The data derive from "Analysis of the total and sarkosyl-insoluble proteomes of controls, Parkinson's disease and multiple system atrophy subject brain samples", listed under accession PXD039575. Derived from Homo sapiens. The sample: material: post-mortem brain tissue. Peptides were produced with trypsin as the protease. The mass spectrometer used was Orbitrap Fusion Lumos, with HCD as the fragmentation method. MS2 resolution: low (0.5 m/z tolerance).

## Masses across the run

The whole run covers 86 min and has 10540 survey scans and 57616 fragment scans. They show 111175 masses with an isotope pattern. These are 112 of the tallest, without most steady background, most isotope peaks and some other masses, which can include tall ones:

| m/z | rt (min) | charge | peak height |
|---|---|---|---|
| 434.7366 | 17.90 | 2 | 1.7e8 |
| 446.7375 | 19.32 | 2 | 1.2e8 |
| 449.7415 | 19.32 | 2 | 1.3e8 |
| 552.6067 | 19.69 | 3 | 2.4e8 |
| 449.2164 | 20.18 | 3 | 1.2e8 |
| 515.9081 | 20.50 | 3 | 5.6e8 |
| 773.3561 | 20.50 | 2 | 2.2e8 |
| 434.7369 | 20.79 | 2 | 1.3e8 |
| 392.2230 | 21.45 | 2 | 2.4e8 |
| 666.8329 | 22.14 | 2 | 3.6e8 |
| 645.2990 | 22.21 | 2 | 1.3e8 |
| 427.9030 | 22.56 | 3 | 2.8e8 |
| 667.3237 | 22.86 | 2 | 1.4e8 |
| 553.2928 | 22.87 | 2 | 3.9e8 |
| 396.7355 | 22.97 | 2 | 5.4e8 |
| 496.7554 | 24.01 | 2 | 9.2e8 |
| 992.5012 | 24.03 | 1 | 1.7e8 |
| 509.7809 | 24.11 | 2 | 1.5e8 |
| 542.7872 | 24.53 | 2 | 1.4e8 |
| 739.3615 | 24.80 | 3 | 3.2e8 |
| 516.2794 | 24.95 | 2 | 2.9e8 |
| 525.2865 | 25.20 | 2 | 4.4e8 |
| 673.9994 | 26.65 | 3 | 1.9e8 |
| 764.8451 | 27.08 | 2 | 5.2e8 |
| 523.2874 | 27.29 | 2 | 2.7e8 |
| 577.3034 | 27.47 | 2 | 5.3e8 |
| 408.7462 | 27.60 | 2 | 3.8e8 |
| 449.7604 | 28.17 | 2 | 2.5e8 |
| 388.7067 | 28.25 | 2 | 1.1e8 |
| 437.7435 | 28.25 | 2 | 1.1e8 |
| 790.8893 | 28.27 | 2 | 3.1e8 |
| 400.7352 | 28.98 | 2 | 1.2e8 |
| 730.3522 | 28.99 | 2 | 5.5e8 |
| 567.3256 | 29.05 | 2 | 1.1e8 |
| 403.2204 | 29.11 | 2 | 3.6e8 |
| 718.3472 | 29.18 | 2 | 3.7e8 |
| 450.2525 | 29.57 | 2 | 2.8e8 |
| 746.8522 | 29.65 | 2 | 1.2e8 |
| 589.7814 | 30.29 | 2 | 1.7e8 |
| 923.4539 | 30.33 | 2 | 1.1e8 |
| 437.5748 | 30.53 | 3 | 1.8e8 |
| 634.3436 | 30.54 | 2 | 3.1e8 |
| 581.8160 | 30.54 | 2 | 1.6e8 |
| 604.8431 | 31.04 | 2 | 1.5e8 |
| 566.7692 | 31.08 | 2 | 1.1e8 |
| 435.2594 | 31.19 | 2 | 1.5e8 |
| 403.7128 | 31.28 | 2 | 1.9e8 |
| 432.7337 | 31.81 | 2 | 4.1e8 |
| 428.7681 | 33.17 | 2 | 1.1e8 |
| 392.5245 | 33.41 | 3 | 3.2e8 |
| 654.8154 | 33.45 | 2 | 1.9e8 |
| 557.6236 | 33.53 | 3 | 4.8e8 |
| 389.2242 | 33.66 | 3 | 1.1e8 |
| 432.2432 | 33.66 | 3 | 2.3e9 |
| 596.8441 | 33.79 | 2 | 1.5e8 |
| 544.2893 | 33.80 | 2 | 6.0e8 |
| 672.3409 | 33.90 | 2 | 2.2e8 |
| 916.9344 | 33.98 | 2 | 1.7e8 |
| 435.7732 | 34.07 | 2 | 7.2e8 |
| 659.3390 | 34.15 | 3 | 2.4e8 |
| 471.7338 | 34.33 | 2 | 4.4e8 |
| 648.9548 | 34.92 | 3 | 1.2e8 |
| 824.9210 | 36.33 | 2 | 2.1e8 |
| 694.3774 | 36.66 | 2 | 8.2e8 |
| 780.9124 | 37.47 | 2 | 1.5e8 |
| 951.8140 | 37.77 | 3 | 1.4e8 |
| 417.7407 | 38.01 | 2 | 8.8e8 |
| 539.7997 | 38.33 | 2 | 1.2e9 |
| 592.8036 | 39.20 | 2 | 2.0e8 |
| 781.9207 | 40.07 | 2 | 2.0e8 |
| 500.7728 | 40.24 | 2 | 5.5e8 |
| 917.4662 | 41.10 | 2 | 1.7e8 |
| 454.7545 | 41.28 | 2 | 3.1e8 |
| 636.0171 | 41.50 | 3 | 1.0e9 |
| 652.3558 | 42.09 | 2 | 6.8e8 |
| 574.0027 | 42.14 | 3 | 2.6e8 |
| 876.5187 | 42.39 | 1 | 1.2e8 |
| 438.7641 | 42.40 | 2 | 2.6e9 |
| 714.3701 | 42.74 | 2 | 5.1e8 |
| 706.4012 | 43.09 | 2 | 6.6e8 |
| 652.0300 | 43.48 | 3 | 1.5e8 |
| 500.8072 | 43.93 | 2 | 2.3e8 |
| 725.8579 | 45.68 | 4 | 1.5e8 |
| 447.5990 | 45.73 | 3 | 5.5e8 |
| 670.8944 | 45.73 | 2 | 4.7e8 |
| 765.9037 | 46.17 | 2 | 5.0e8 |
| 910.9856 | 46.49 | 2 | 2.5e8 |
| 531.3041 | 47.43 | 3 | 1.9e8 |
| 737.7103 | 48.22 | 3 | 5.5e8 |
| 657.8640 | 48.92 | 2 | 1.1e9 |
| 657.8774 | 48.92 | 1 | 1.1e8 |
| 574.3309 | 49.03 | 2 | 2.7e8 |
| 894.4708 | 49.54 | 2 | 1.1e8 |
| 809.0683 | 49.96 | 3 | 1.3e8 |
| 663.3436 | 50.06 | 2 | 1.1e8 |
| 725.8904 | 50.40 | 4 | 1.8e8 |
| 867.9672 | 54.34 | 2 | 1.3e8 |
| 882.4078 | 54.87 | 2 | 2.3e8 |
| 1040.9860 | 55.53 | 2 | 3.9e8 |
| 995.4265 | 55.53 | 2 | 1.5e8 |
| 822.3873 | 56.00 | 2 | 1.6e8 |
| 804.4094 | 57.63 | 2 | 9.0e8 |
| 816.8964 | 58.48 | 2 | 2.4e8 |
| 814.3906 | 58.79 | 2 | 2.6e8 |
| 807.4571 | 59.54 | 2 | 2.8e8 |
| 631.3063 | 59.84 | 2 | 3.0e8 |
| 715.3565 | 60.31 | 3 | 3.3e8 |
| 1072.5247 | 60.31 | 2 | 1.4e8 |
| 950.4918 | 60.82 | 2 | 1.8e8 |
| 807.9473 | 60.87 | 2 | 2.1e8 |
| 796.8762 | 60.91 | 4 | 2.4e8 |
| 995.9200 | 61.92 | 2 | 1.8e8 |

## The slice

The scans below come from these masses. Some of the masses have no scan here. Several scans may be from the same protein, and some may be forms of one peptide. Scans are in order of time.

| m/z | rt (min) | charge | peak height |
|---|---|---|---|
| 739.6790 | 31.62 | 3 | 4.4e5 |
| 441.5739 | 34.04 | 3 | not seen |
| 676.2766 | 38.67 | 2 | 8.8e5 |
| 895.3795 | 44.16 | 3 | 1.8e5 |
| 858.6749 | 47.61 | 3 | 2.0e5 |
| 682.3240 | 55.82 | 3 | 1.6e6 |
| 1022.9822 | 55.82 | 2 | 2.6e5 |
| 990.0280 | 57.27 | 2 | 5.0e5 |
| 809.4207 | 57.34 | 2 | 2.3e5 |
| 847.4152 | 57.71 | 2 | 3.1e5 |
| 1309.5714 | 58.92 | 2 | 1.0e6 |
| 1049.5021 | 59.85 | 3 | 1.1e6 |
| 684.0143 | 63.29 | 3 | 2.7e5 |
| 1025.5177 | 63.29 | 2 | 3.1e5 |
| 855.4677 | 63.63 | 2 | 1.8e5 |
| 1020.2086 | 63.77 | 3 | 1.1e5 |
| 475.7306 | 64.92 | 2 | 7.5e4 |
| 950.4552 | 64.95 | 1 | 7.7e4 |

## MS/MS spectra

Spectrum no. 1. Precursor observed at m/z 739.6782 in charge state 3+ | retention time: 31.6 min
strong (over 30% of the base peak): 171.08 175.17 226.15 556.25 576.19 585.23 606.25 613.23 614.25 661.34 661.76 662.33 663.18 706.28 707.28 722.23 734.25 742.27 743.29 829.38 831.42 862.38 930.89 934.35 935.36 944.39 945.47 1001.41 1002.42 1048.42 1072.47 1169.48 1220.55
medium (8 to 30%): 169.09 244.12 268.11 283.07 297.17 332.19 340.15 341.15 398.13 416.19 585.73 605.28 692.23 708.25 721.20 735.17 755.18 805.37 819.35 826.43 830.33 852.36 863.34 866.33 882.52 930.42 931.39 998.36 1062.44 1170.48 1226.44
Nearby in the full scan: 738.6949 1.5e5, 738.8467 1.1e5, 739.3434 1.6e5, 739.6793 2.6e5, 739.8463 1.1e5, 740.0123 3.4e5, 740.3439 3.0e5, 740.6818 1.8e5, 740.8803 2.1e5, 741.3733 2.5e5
What it could be: not identified

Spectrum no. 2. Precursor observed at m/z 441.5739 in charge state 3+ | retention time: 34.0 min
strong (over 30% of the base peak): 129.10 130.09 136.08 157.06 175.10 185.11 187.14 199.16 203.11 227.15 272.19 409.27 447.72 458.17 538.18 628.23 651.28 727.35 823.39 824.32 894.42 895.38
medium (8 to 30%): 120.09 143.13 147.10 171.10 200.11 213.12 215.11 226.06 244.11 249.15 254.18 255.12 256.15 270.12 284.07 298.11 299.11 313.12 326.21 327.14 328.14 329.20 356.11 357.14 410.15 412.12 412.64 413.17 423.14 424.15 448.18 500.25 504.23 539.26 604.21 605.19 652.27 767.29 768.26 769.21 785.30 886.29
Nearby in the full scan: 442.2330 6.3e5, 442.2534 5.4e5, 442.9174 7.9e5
What it could be:
* TTLLAGDIEHPR, 99%
Source protein: Prolow-density lipoprotein receptor-related protein 1 (LRP1, Q07954)
Identified fragments: y8 (894.42); y7 (823.39); b9++ (458.17); y1 (175.10); b2-H2O (185.11); y8 13C (895.38); y4 (538.18); y2 (272.19); y1-H2O (157.06); y3 (409.27); y5 (651.28); y8++ (447.72); b2 (203.11); y7 13C (824.32); y7++ (412.12); b3-H2O (298.11); y4 13C (539.26); y5++ (326.21); y3 13C (410.15); y2-H2O (254.18); y9++ (504.23); y5 13C (652.27); b5 (500.25)

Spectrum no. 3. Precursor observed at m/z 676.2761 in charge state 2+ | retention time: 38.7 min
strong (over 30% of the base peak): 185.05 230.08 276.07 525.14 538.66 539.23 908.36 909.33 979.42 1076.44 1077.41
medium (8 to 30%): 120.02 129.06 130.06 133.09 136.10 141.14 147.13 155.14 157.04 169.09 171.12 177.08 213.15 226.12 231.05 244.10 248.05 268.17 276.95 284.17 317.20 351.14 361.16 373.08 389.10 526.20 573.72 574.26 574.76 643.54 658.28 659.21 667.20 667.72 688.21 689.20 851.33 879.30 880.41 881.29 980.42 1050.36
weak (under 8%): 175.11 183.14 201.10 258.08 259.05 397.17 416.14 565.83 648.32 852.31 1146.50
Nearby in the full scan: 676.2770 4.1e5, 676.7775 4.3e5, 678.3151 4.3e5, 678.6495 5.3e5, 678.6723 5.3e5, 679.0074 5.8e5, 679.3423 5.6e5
What it could be:
* C(+57.02)DPAGYYC(+71.04)GFK, 90%
Source protein: Proteasome subunit alpha type-6 (PSMA6, P60900)
Identified fragments: y9 (1076.44); y7 (908.36); y9++ (538.66); y9 13C (1077.41); y8 (979.42); b2 (276.07); y7 13C (909.33); y4 (525.14); y8 13C (980.42); y5 (688.21); y1-H2O (129.06); imm Y (136.10); y1 (147.13); y6 (851.33); a2 (248.05); y3 (351.14); b3 (373.08); p-H2O++ (667.20); imm F (120.02); a1 (133.09); y5 13C (689.20); y4 13C (526.20); a4 (416.14); b2-NH3 (259.05); y6 13C (852.31); b2-H2O (258.08)

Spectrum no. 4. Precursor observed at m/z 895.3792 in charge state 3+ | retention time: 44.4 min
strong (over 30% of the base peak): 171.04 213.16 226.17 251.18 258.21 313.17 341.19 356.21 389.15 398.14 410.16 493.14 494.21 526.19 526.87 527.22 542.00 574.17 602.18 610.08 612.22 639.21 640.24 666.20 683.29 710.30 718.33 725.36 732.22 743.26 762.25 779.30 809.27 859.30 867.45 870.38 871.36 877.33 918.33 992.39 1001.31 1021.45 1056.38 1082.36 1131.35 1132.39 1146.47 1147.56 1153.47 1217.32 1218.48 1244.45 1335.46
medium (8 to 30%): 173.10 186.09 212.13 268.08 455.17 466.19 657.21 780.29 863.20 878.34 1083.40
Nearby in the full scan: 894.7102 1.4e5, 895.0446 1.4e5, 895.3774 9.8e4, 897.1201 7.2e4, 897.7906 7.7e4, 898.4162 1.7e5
What it could be: unidentified

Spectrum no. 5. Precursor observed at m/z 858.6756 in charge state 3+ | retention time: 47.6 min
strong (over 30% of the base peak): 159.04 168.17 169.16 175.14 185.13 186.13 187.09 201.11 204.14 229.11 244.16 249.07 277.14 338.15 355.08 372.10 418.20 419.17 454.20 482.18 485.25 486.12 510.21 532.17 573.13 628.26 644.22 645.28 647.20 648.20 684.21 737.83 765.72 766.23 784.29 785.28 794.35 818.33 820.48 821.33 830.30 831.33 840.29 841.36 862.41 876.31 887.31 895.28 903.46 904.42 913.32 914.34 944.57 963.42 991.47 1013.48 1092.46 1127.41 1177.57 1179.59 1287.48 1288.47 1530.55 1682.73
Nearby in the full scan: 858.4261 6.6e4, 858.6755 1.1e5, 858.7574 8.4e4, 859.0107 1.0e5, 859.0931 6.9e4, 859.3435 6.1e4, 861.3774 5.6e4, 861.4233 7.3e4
What it could be:
* NPC(+57.02)GEEDLEGWC(+57.02)DVEHGGDGWR, 99%
Source protein: F-box only protein 2 (FBXO2, Q9UK22)
Identified fragments: y7 (784.29); y8 (913.32); y6 (647.20); y3 (418.20); y11 or b11 (1287.48); y13++ (766.23); y8 13C (914.34); b14++ (831.33); y6 13C (648.20); y7 13C (785.28); y11++ or b11++ (644.22); imm W (159.04); y10 (1127.41); y16++ (944.57); y14++ (830.30); y1 (175.14); b3 (372.10); y13 (1530.55)

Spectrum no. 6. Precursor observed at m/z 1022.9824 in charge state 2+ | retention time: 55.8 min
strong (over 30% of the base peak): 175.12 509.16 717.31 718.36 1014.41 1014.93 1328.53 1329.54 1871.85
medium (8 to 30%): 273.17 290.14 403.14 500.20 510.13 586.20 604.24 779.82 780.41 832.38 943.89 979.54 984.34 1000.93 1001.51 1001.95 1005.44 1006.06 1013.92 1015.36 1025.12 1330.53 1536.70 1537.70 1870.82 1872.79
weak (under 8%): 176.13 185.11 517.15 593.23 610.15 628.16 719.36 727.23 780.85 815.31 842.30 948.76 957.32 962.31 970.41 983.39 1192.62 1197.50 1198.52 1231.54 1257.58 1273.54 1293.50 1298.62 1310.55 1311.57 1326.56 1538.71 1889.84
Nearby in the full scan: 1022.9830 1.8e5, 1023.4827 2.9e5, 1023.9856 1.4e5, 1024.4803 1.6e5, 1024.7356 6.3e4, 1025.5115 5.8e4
What it could be:
* GTGGVDTAATGGVFDISNLDR with a sodium ion in place of a proton (+21.982 Da); the site is not settled, 90%
Source protein: Creatine kinase U-type, mitochondrial (CKMT1A, P12532)
Identified fragments: y6 (717.31); y1 (175.12); b15 (1328.53); p-H2O++ (1014.41); b6 (509.16); b15 13C (1329.54); y6 13C (718.36); p-NH3++ (1014.93); y5 (604.24); y15 (1536.70); b20 (1870.82); y15 13C (1537.70); b6 13C (510.13); y4-NH3 (500.20); b4 (273.17); y3 (403.14); y7 (832.38); y8 (979.54); y19++ (943.89); y2 (290.14); y5-H2O (586.20); y4 (517.15); b15-H2O (1310.55); b7 (610.15); y7-NH3 (815.31); b15-H2O 13C (1311.57); y8-NH3 (962.31); b7-NH3 (593.23); y12 (1293.50); y11 (1192.62)

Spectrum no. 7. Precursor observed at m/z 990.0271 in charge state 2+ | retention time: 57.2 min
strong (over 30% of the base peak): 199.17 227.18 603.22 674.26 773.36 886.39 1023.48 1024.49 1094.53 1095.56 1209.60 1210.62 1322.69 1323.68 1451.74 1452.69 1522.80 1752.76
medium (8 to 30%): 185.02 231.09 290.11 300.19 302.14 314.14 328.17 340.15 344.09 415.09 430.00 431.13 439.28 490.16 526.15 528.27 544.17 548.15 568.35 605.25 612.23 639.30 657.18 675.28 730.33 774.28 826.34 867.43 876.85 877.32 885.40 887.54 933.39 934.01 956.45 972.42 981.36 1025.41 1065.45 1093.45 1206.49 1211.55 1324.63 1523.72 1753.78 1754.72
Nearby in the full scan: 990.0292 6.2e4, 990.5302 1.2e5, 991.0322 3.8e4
What it could be:
* ILTEAEIDAHLVALAERD, 99%
Source protein: Proteasome subunit alpha type-6 (PSMA6, P60900)
Identified fragments: y11 (1209.60); y10 (1094.53); y11 13C (1210.62); y9 (1023.48); y6 (674.26); y7 (773.36); y8 (886.39); y10 13C (1095.56); y12 (1322.69); y12 13C (1323.68); a2 (199.17); y13 13C (1452.69); y14 (1522.80); y9 13C (1024.49); y13 (1451.74); y16 (1752.76); b2 (227.18); y5 (603.22); y6 13C (675.28); y8 13C (887.54); b6 (657.18); y7 13C (774.28); y4 (490.16); y14 13C (1523.72); b11 (1206.49); y17++ (933.39); y16 13C (1753.78); y16++ (876.85); y2 (290.11); a10 (1065.45); y11++ (605.25); b6-H2O (639.30); b3 (328.17); b5 (528.27); b10 (1093.45); b4-H2O (439.28); b8-H2O (867.43); b8 (885.40); y15++ (826.34); b9 (956.45); a3 (300.19)

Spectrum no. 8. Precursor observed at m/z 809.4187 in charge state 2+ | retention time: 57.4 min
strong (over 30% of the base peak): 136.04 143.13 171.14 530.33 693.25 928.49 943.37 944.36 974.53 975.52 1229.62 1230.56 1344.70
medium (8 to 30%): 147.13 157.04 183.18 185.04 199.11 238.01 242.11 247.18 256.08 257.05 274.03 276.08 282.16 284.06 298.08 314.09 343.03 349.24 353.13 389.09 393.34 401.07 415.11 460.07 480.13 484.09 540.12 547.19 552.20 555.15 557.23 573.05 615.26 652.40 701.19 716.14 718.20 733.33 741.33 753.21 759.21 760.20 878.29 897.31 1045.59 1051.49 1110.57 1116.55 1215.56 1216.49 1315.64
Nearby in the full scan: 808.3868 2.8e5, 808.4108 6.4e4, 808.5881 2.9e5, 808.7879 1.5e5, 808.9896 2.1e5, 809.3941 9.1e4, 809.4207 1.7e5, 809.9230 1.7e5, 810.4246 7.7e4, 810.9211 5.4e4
What it could be:
* LC(+57.02)DPSAPLAFLQASK, 99%
Source protein: Adhesion G protein-coupled receptor B1 (ADGRB1, O14514)
Identified fragments: y9 (974.53); y12 (1229.62); y12 13C (1230.56); y9 13C (975.52); y13 (1344.70); y6 (693.25); b3 (389.09); y12++ (615.26); b2-H2O (256.08); y10 (1045.59); b5-H2O (555.15); b2 (274.03); b7 (741.33); y1 (147.13); b5 (573.05)

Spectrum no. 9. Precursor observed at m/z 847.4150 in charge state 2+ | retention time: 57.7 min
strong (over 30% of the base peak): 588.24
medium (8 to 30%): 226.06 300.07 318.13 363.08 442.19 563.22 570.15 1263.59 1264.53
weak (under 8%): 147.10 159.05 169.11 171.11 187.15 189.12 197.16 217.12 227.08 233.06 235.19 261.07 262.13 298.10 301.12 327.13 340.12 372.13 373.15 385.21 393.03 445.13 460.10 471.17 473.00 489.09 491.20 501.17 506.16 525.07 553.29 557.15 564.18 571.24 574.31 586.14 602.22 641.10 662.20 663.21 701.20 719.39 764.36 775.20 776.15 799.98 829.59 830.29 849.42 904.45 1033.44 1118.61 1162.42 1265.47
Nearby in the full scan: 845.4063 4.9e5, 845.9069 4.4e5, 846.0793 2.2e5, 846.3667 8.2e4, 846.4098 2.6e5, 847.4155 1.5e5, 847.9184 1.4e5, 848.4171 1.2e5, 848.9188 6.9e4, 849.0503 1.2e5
What it could be:
* SETITEEELVGLMN(+0.98)K, 98%
Source protein: Carbonyl reductase [NADPH] 1 (CBR1, P16152)
Identified fragments: b3-H2O (300.07); y11 (1263.59); y5 (563.22); b3 (318.13); y11 13C (1264.53); y6 (662.20); y2 (262.13); b2 (217.12); y1 (147.10); y5 13C (564.18); y8 (904.45); a2 (189.12); y9 (1033.44); y4 (506.16); y3 (393.03)

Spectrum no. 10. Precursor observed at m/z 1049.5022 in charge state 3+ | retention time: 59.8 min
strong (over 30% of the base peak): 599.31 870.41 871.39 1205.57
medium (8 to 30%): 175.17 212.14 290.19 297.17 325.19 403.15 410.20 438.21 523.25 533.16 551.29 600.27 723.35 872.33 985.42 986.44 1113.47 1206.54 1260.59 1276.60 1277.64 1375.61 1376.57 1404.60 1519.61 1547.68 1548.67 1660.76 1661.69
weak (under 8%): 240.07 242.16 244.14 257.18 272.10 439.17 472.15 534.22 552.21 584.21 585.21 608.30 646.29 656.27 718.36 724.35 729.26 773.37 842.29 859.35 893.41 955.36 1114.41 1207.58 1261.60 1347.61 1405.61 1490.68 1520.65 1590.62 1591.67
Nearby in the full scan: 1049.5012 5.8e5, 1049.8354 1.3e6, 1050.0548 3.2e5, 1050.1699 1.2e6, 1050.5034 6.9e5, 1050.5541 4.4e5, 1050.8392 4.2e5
What it could be:
* LQETSNWLLSQQQADGSFQDPC(+71.04)PVLDR, 90%
Source protein: Complement C4-A (C4A, P0C0L4)
Identified fragments: y7 (870.41); y7 13C (871.39); y5 (599.31); y8 (985.42); y1 (175.17); y5 13C (600.27); y3 (403.15); y12 (1404.60); y10 (1260.59); y9 (1113.47); y13 (1519.61); y2 (290.19); y8 13C (986.44); b2 (242.16); y14 (1590.62); y12 13C (1405.61); y2-H2O (272.10); y13 13C (1520.65); y9 13C (1114.41); y10 13C (1261.60); b6-NH3 (656.27); y11 (1347.61); b7 (859.35); y14 13C (1591.67); b4 (472.15); b7-NH3 (842.29); b8-NH3 (955.36); y6 (773.37)

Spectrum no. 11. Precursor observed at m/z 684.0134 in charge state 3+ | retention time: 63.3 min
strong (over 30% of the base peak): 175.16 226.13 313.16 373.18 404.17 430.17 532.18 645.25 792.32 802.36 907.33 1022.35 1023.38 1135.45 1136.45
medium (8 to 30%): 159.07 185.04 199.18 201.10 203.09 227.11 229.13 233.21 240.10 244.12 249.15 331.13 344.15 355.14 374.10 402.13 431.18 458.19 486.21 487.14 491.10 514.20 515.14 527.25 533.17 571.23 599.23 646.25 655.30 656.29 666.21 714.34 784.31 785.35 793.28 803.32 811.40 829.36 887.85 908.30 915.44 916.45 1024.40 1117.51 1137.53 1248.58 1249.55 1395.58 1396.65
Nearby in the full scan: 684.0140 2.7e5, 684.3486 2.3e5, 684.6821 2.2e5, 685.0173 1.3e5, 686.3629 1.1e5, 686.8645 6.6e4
What it could be:
* TTQVPQFILDDFIQNDR, 99%
Source protein: ATP-dependent RNA helicase A (DHX9, Q08211)
Identified fragments: y4 (532.18); y8 (1022.35); y9 (1135.45); y5 (645.25); y6 (792.32); b7 (802.36); y8 13C (1023.38); b4 (430.17); y7 (907.33); y1 (175.16); b3-H2O (313.16); y3 (404.17); b3 (331.13); b6 (655.30); y6 13C (793.28); y4 13C (533.17); b8++ (458.19); b8 (915.44); y4-NH3 or b9++ (515.14); b7 13C (803.32); y5 13C (646.25); y7 13C (908.30); y4-H2O (514.20); y11 (1395.58); b8 13C (916.45); y10 (1248.58); b5 (527.25); b2 (203.09); b7-H2O (784.31); b2-H2O (185.04); y9-H2O (1117.51); y10 13C (1249.55); y13++ (811.40); b4 13C (431.18); y11 13C (1396.65)

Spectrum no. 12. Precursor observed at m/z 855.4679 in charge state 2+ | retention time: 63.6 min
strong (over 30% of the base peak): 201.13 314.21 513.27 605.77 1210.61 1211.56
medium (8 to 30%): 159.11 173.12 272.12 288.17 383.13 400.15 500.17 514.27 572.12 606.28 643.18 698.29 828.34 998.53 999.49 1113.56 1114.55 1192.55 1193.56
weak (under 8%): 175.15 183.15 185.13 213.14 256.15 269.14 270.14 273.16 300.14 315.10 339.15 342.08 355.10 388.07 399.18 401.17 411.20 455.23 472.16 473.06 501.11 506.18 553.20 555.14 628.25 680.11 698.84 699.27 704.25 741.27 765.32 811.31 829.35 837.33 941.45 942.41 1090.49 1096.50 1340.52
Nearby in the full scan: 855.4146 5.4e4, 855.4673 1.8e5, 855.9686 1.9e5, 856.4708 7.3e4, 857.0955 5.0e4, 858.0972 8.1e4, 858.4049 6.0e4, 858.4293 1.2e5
What it could be:
* TVLWPN(+0.98)GLSLDIPAGR, 90%
Source protein: Prolow-density lipoprotein receptor-related protein 1 (LRP1, Q07954)
Identified fragments: y12 (1210.61); y12 13C (1211.56); y12++ (605.77); b2 (201.13); b3 (314.21); y5 (513.27); y10 (998.53); y11 (1113.56); imm W (159.11); y4 (400.15); y10 13C (999.49); a2 (173.12); b4 (500.17); y5 13C (514.27); y12-NH3 (1193.56); y8 (828.34); y4-NH3 (383.13); y12-H2O (1192.55); y11 13C (1114.55); y4 13C (401.17); b2-H2O (183.15); y1 (175.15); y6 (628.25); y13++ (698.84); y8 13C (829.35); y11-NH3 (1096.50); y8-NH3 (811.31)

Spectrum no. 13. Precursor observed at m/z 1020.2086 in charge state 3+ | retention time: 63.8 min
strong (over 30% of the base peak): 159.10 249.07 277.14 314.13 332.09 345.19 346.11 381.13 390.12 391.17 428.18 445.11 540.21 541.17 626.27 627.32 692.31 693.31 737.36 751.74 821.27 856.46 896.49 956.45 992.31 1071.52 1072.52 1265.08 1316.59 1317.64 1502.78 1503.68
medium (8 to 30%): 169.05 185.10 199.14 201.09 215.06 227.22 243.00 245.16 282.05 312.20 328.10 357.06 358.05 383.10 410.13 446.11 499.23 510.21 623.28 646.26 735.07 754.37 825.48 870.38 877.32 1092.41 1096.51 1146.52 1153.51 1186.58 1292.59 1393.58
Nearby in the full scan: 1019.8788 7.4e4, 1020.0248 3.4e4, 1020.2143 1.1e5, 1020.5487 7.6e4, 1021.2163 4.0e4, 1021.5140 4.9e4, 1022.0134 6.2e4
What it could be:
* KAQVIDLQAEGYWEELLDTTQPAIVVK as its M+1 isotope, 80%
* something unlisted, 20%
Source protein: F-box only protein 2 (FBXO2, Q9UK22), if the peptide is right
Identified fragments: y6 (626.27); y3 (345.19); b13 (1502.78); y10 (1071.52); y10 13C (1072.52); y6 13C (627.32); y8++ (428.18); imm W (159.10); y9 (956.45); b12 (1316.59); b5 (540.21); b13 13C (1503.68); b22++ (1265.08); b13++ (751.74); b8 (896.49); b11 (1153.51); b10 (1096.51); y7 (754.37); b4-NH3 (410.13)

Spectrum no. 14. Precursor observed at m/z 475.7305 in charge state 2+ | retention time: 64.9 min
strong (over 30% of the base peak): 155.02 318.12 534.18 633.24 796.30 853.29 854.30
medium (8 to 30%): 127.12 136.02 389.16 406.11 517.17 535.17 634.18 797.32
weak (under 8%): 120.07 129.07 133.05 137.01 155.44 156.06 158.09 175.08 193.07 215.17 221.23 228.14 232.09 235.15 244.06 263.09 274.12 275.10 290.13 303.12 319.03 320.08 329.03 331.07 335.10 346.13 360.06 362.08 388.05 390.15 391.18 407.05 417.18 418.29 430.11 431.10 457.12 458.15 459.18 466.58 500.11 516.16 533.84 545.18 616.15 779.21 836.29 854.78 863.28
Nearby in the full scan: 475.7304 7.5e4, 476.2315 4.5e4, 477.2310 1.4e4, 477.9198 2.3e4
What it could be:
* PGYVQAC(+57.02)R, 99%
Source protein: Claudin-11 (CLDN11, O75508)
Identified fragments: y7 (853.29); y4 (534.18); y5 (633.24); b2 (155.02); y7 13C (854.30); y6 (796.30); b3 (318.12); imm Y (136.02); y3 (406.11); a4 or y3-NH3 (389.16); y6 13C (797.32); y5 13C (634.18); y4 13C (535.17); a2 (127.12); y4-NH3 or a5 (517.17); y1 (175.08); y2 (335.10); b4 (417.18); y4-H2O (516.16); a3 (290.13); y7-NH3 (836.29); y3 13C (407.05); y1-NH3 (158.09); b4 13C (418.29); b5 (545.18)

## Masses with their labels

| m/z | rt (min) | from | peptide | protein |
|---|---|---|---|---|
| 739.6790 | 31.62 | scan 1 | unknown | - |
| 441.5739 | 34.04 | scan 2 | TTLLAGDIEHPR | LRP1 |
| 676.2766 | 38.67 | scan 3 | C(+57.02)DPAGYYC(+71.04)GFK | PSMA6 |
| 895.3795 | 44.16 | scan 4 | unknown | - |
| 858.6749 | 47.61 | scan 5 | NPC(+57.02)GEEDLEGWC(+57.02)DVEHGGDGWR | FBXO2 |
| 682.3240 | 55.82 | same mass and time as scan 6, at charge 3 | GTGGVDTAATGGVFDISNLDR and a sodium ion in place of a proton (+21.982 Da), position not fixed by the fragments | CKMT1A |
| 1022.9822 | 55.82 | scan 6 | GTGGVDTAATGGVFDISNLDR with a sodium ion in place of a proton (+21.982 Da); the site is not settled | CKMT1A |
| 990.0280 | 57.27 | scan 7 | ILTEAEIDAHLVALAERD | PSMA6 |
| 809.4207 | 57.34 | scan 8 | LC(+57.02)DPSAPLAFLQASK | ADGRB1 |
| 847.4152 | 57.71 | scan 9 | SETITEEELVGLMN(+0.98)K | CBR1 |
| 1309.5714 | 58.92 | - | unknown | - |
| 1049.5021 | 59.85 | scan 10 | LQETSNWLLSQQQADGSFQDPC(+71.04)PVLDR | C4A |
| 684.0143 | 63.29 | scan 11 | TTQVPQFILDDFIQNDR | DHX9 |
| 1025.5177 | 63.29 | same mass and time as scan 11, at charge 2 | TTQVPQFILDDFIQNDR | DHX9 |
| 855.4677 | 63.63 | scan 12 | TVLWPN(+0.98)GLSLDIPAGR | LRP1 |
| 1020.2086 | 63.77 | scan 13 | KAQVIDLQAEGYWEELLDTTQPAIVVK as its M+1 isotope (uncertain) | FBXO2, if the peptide is right |
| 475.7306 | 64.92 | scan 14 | PGYVQAC(+57.02)R | CLDN11 |
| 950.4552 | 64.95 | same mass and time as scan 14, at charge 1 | PGYVQAC(+57.02)R | CLDN11 |

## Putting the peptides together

- Scans 2 and 12: 2 peptides of Prolow-density lipoprotein receptor-related protein 1 (LRP1, Q07954). These scans cover residues 697-712 and 1379-1390 of its 4544 residues.
- Scans 3 and 7: 2 peptides of Proteasome subunit alpha type-6 (PSMA6, P60900). These scans cover residues 154-164 and 229-246 of its 246 residues.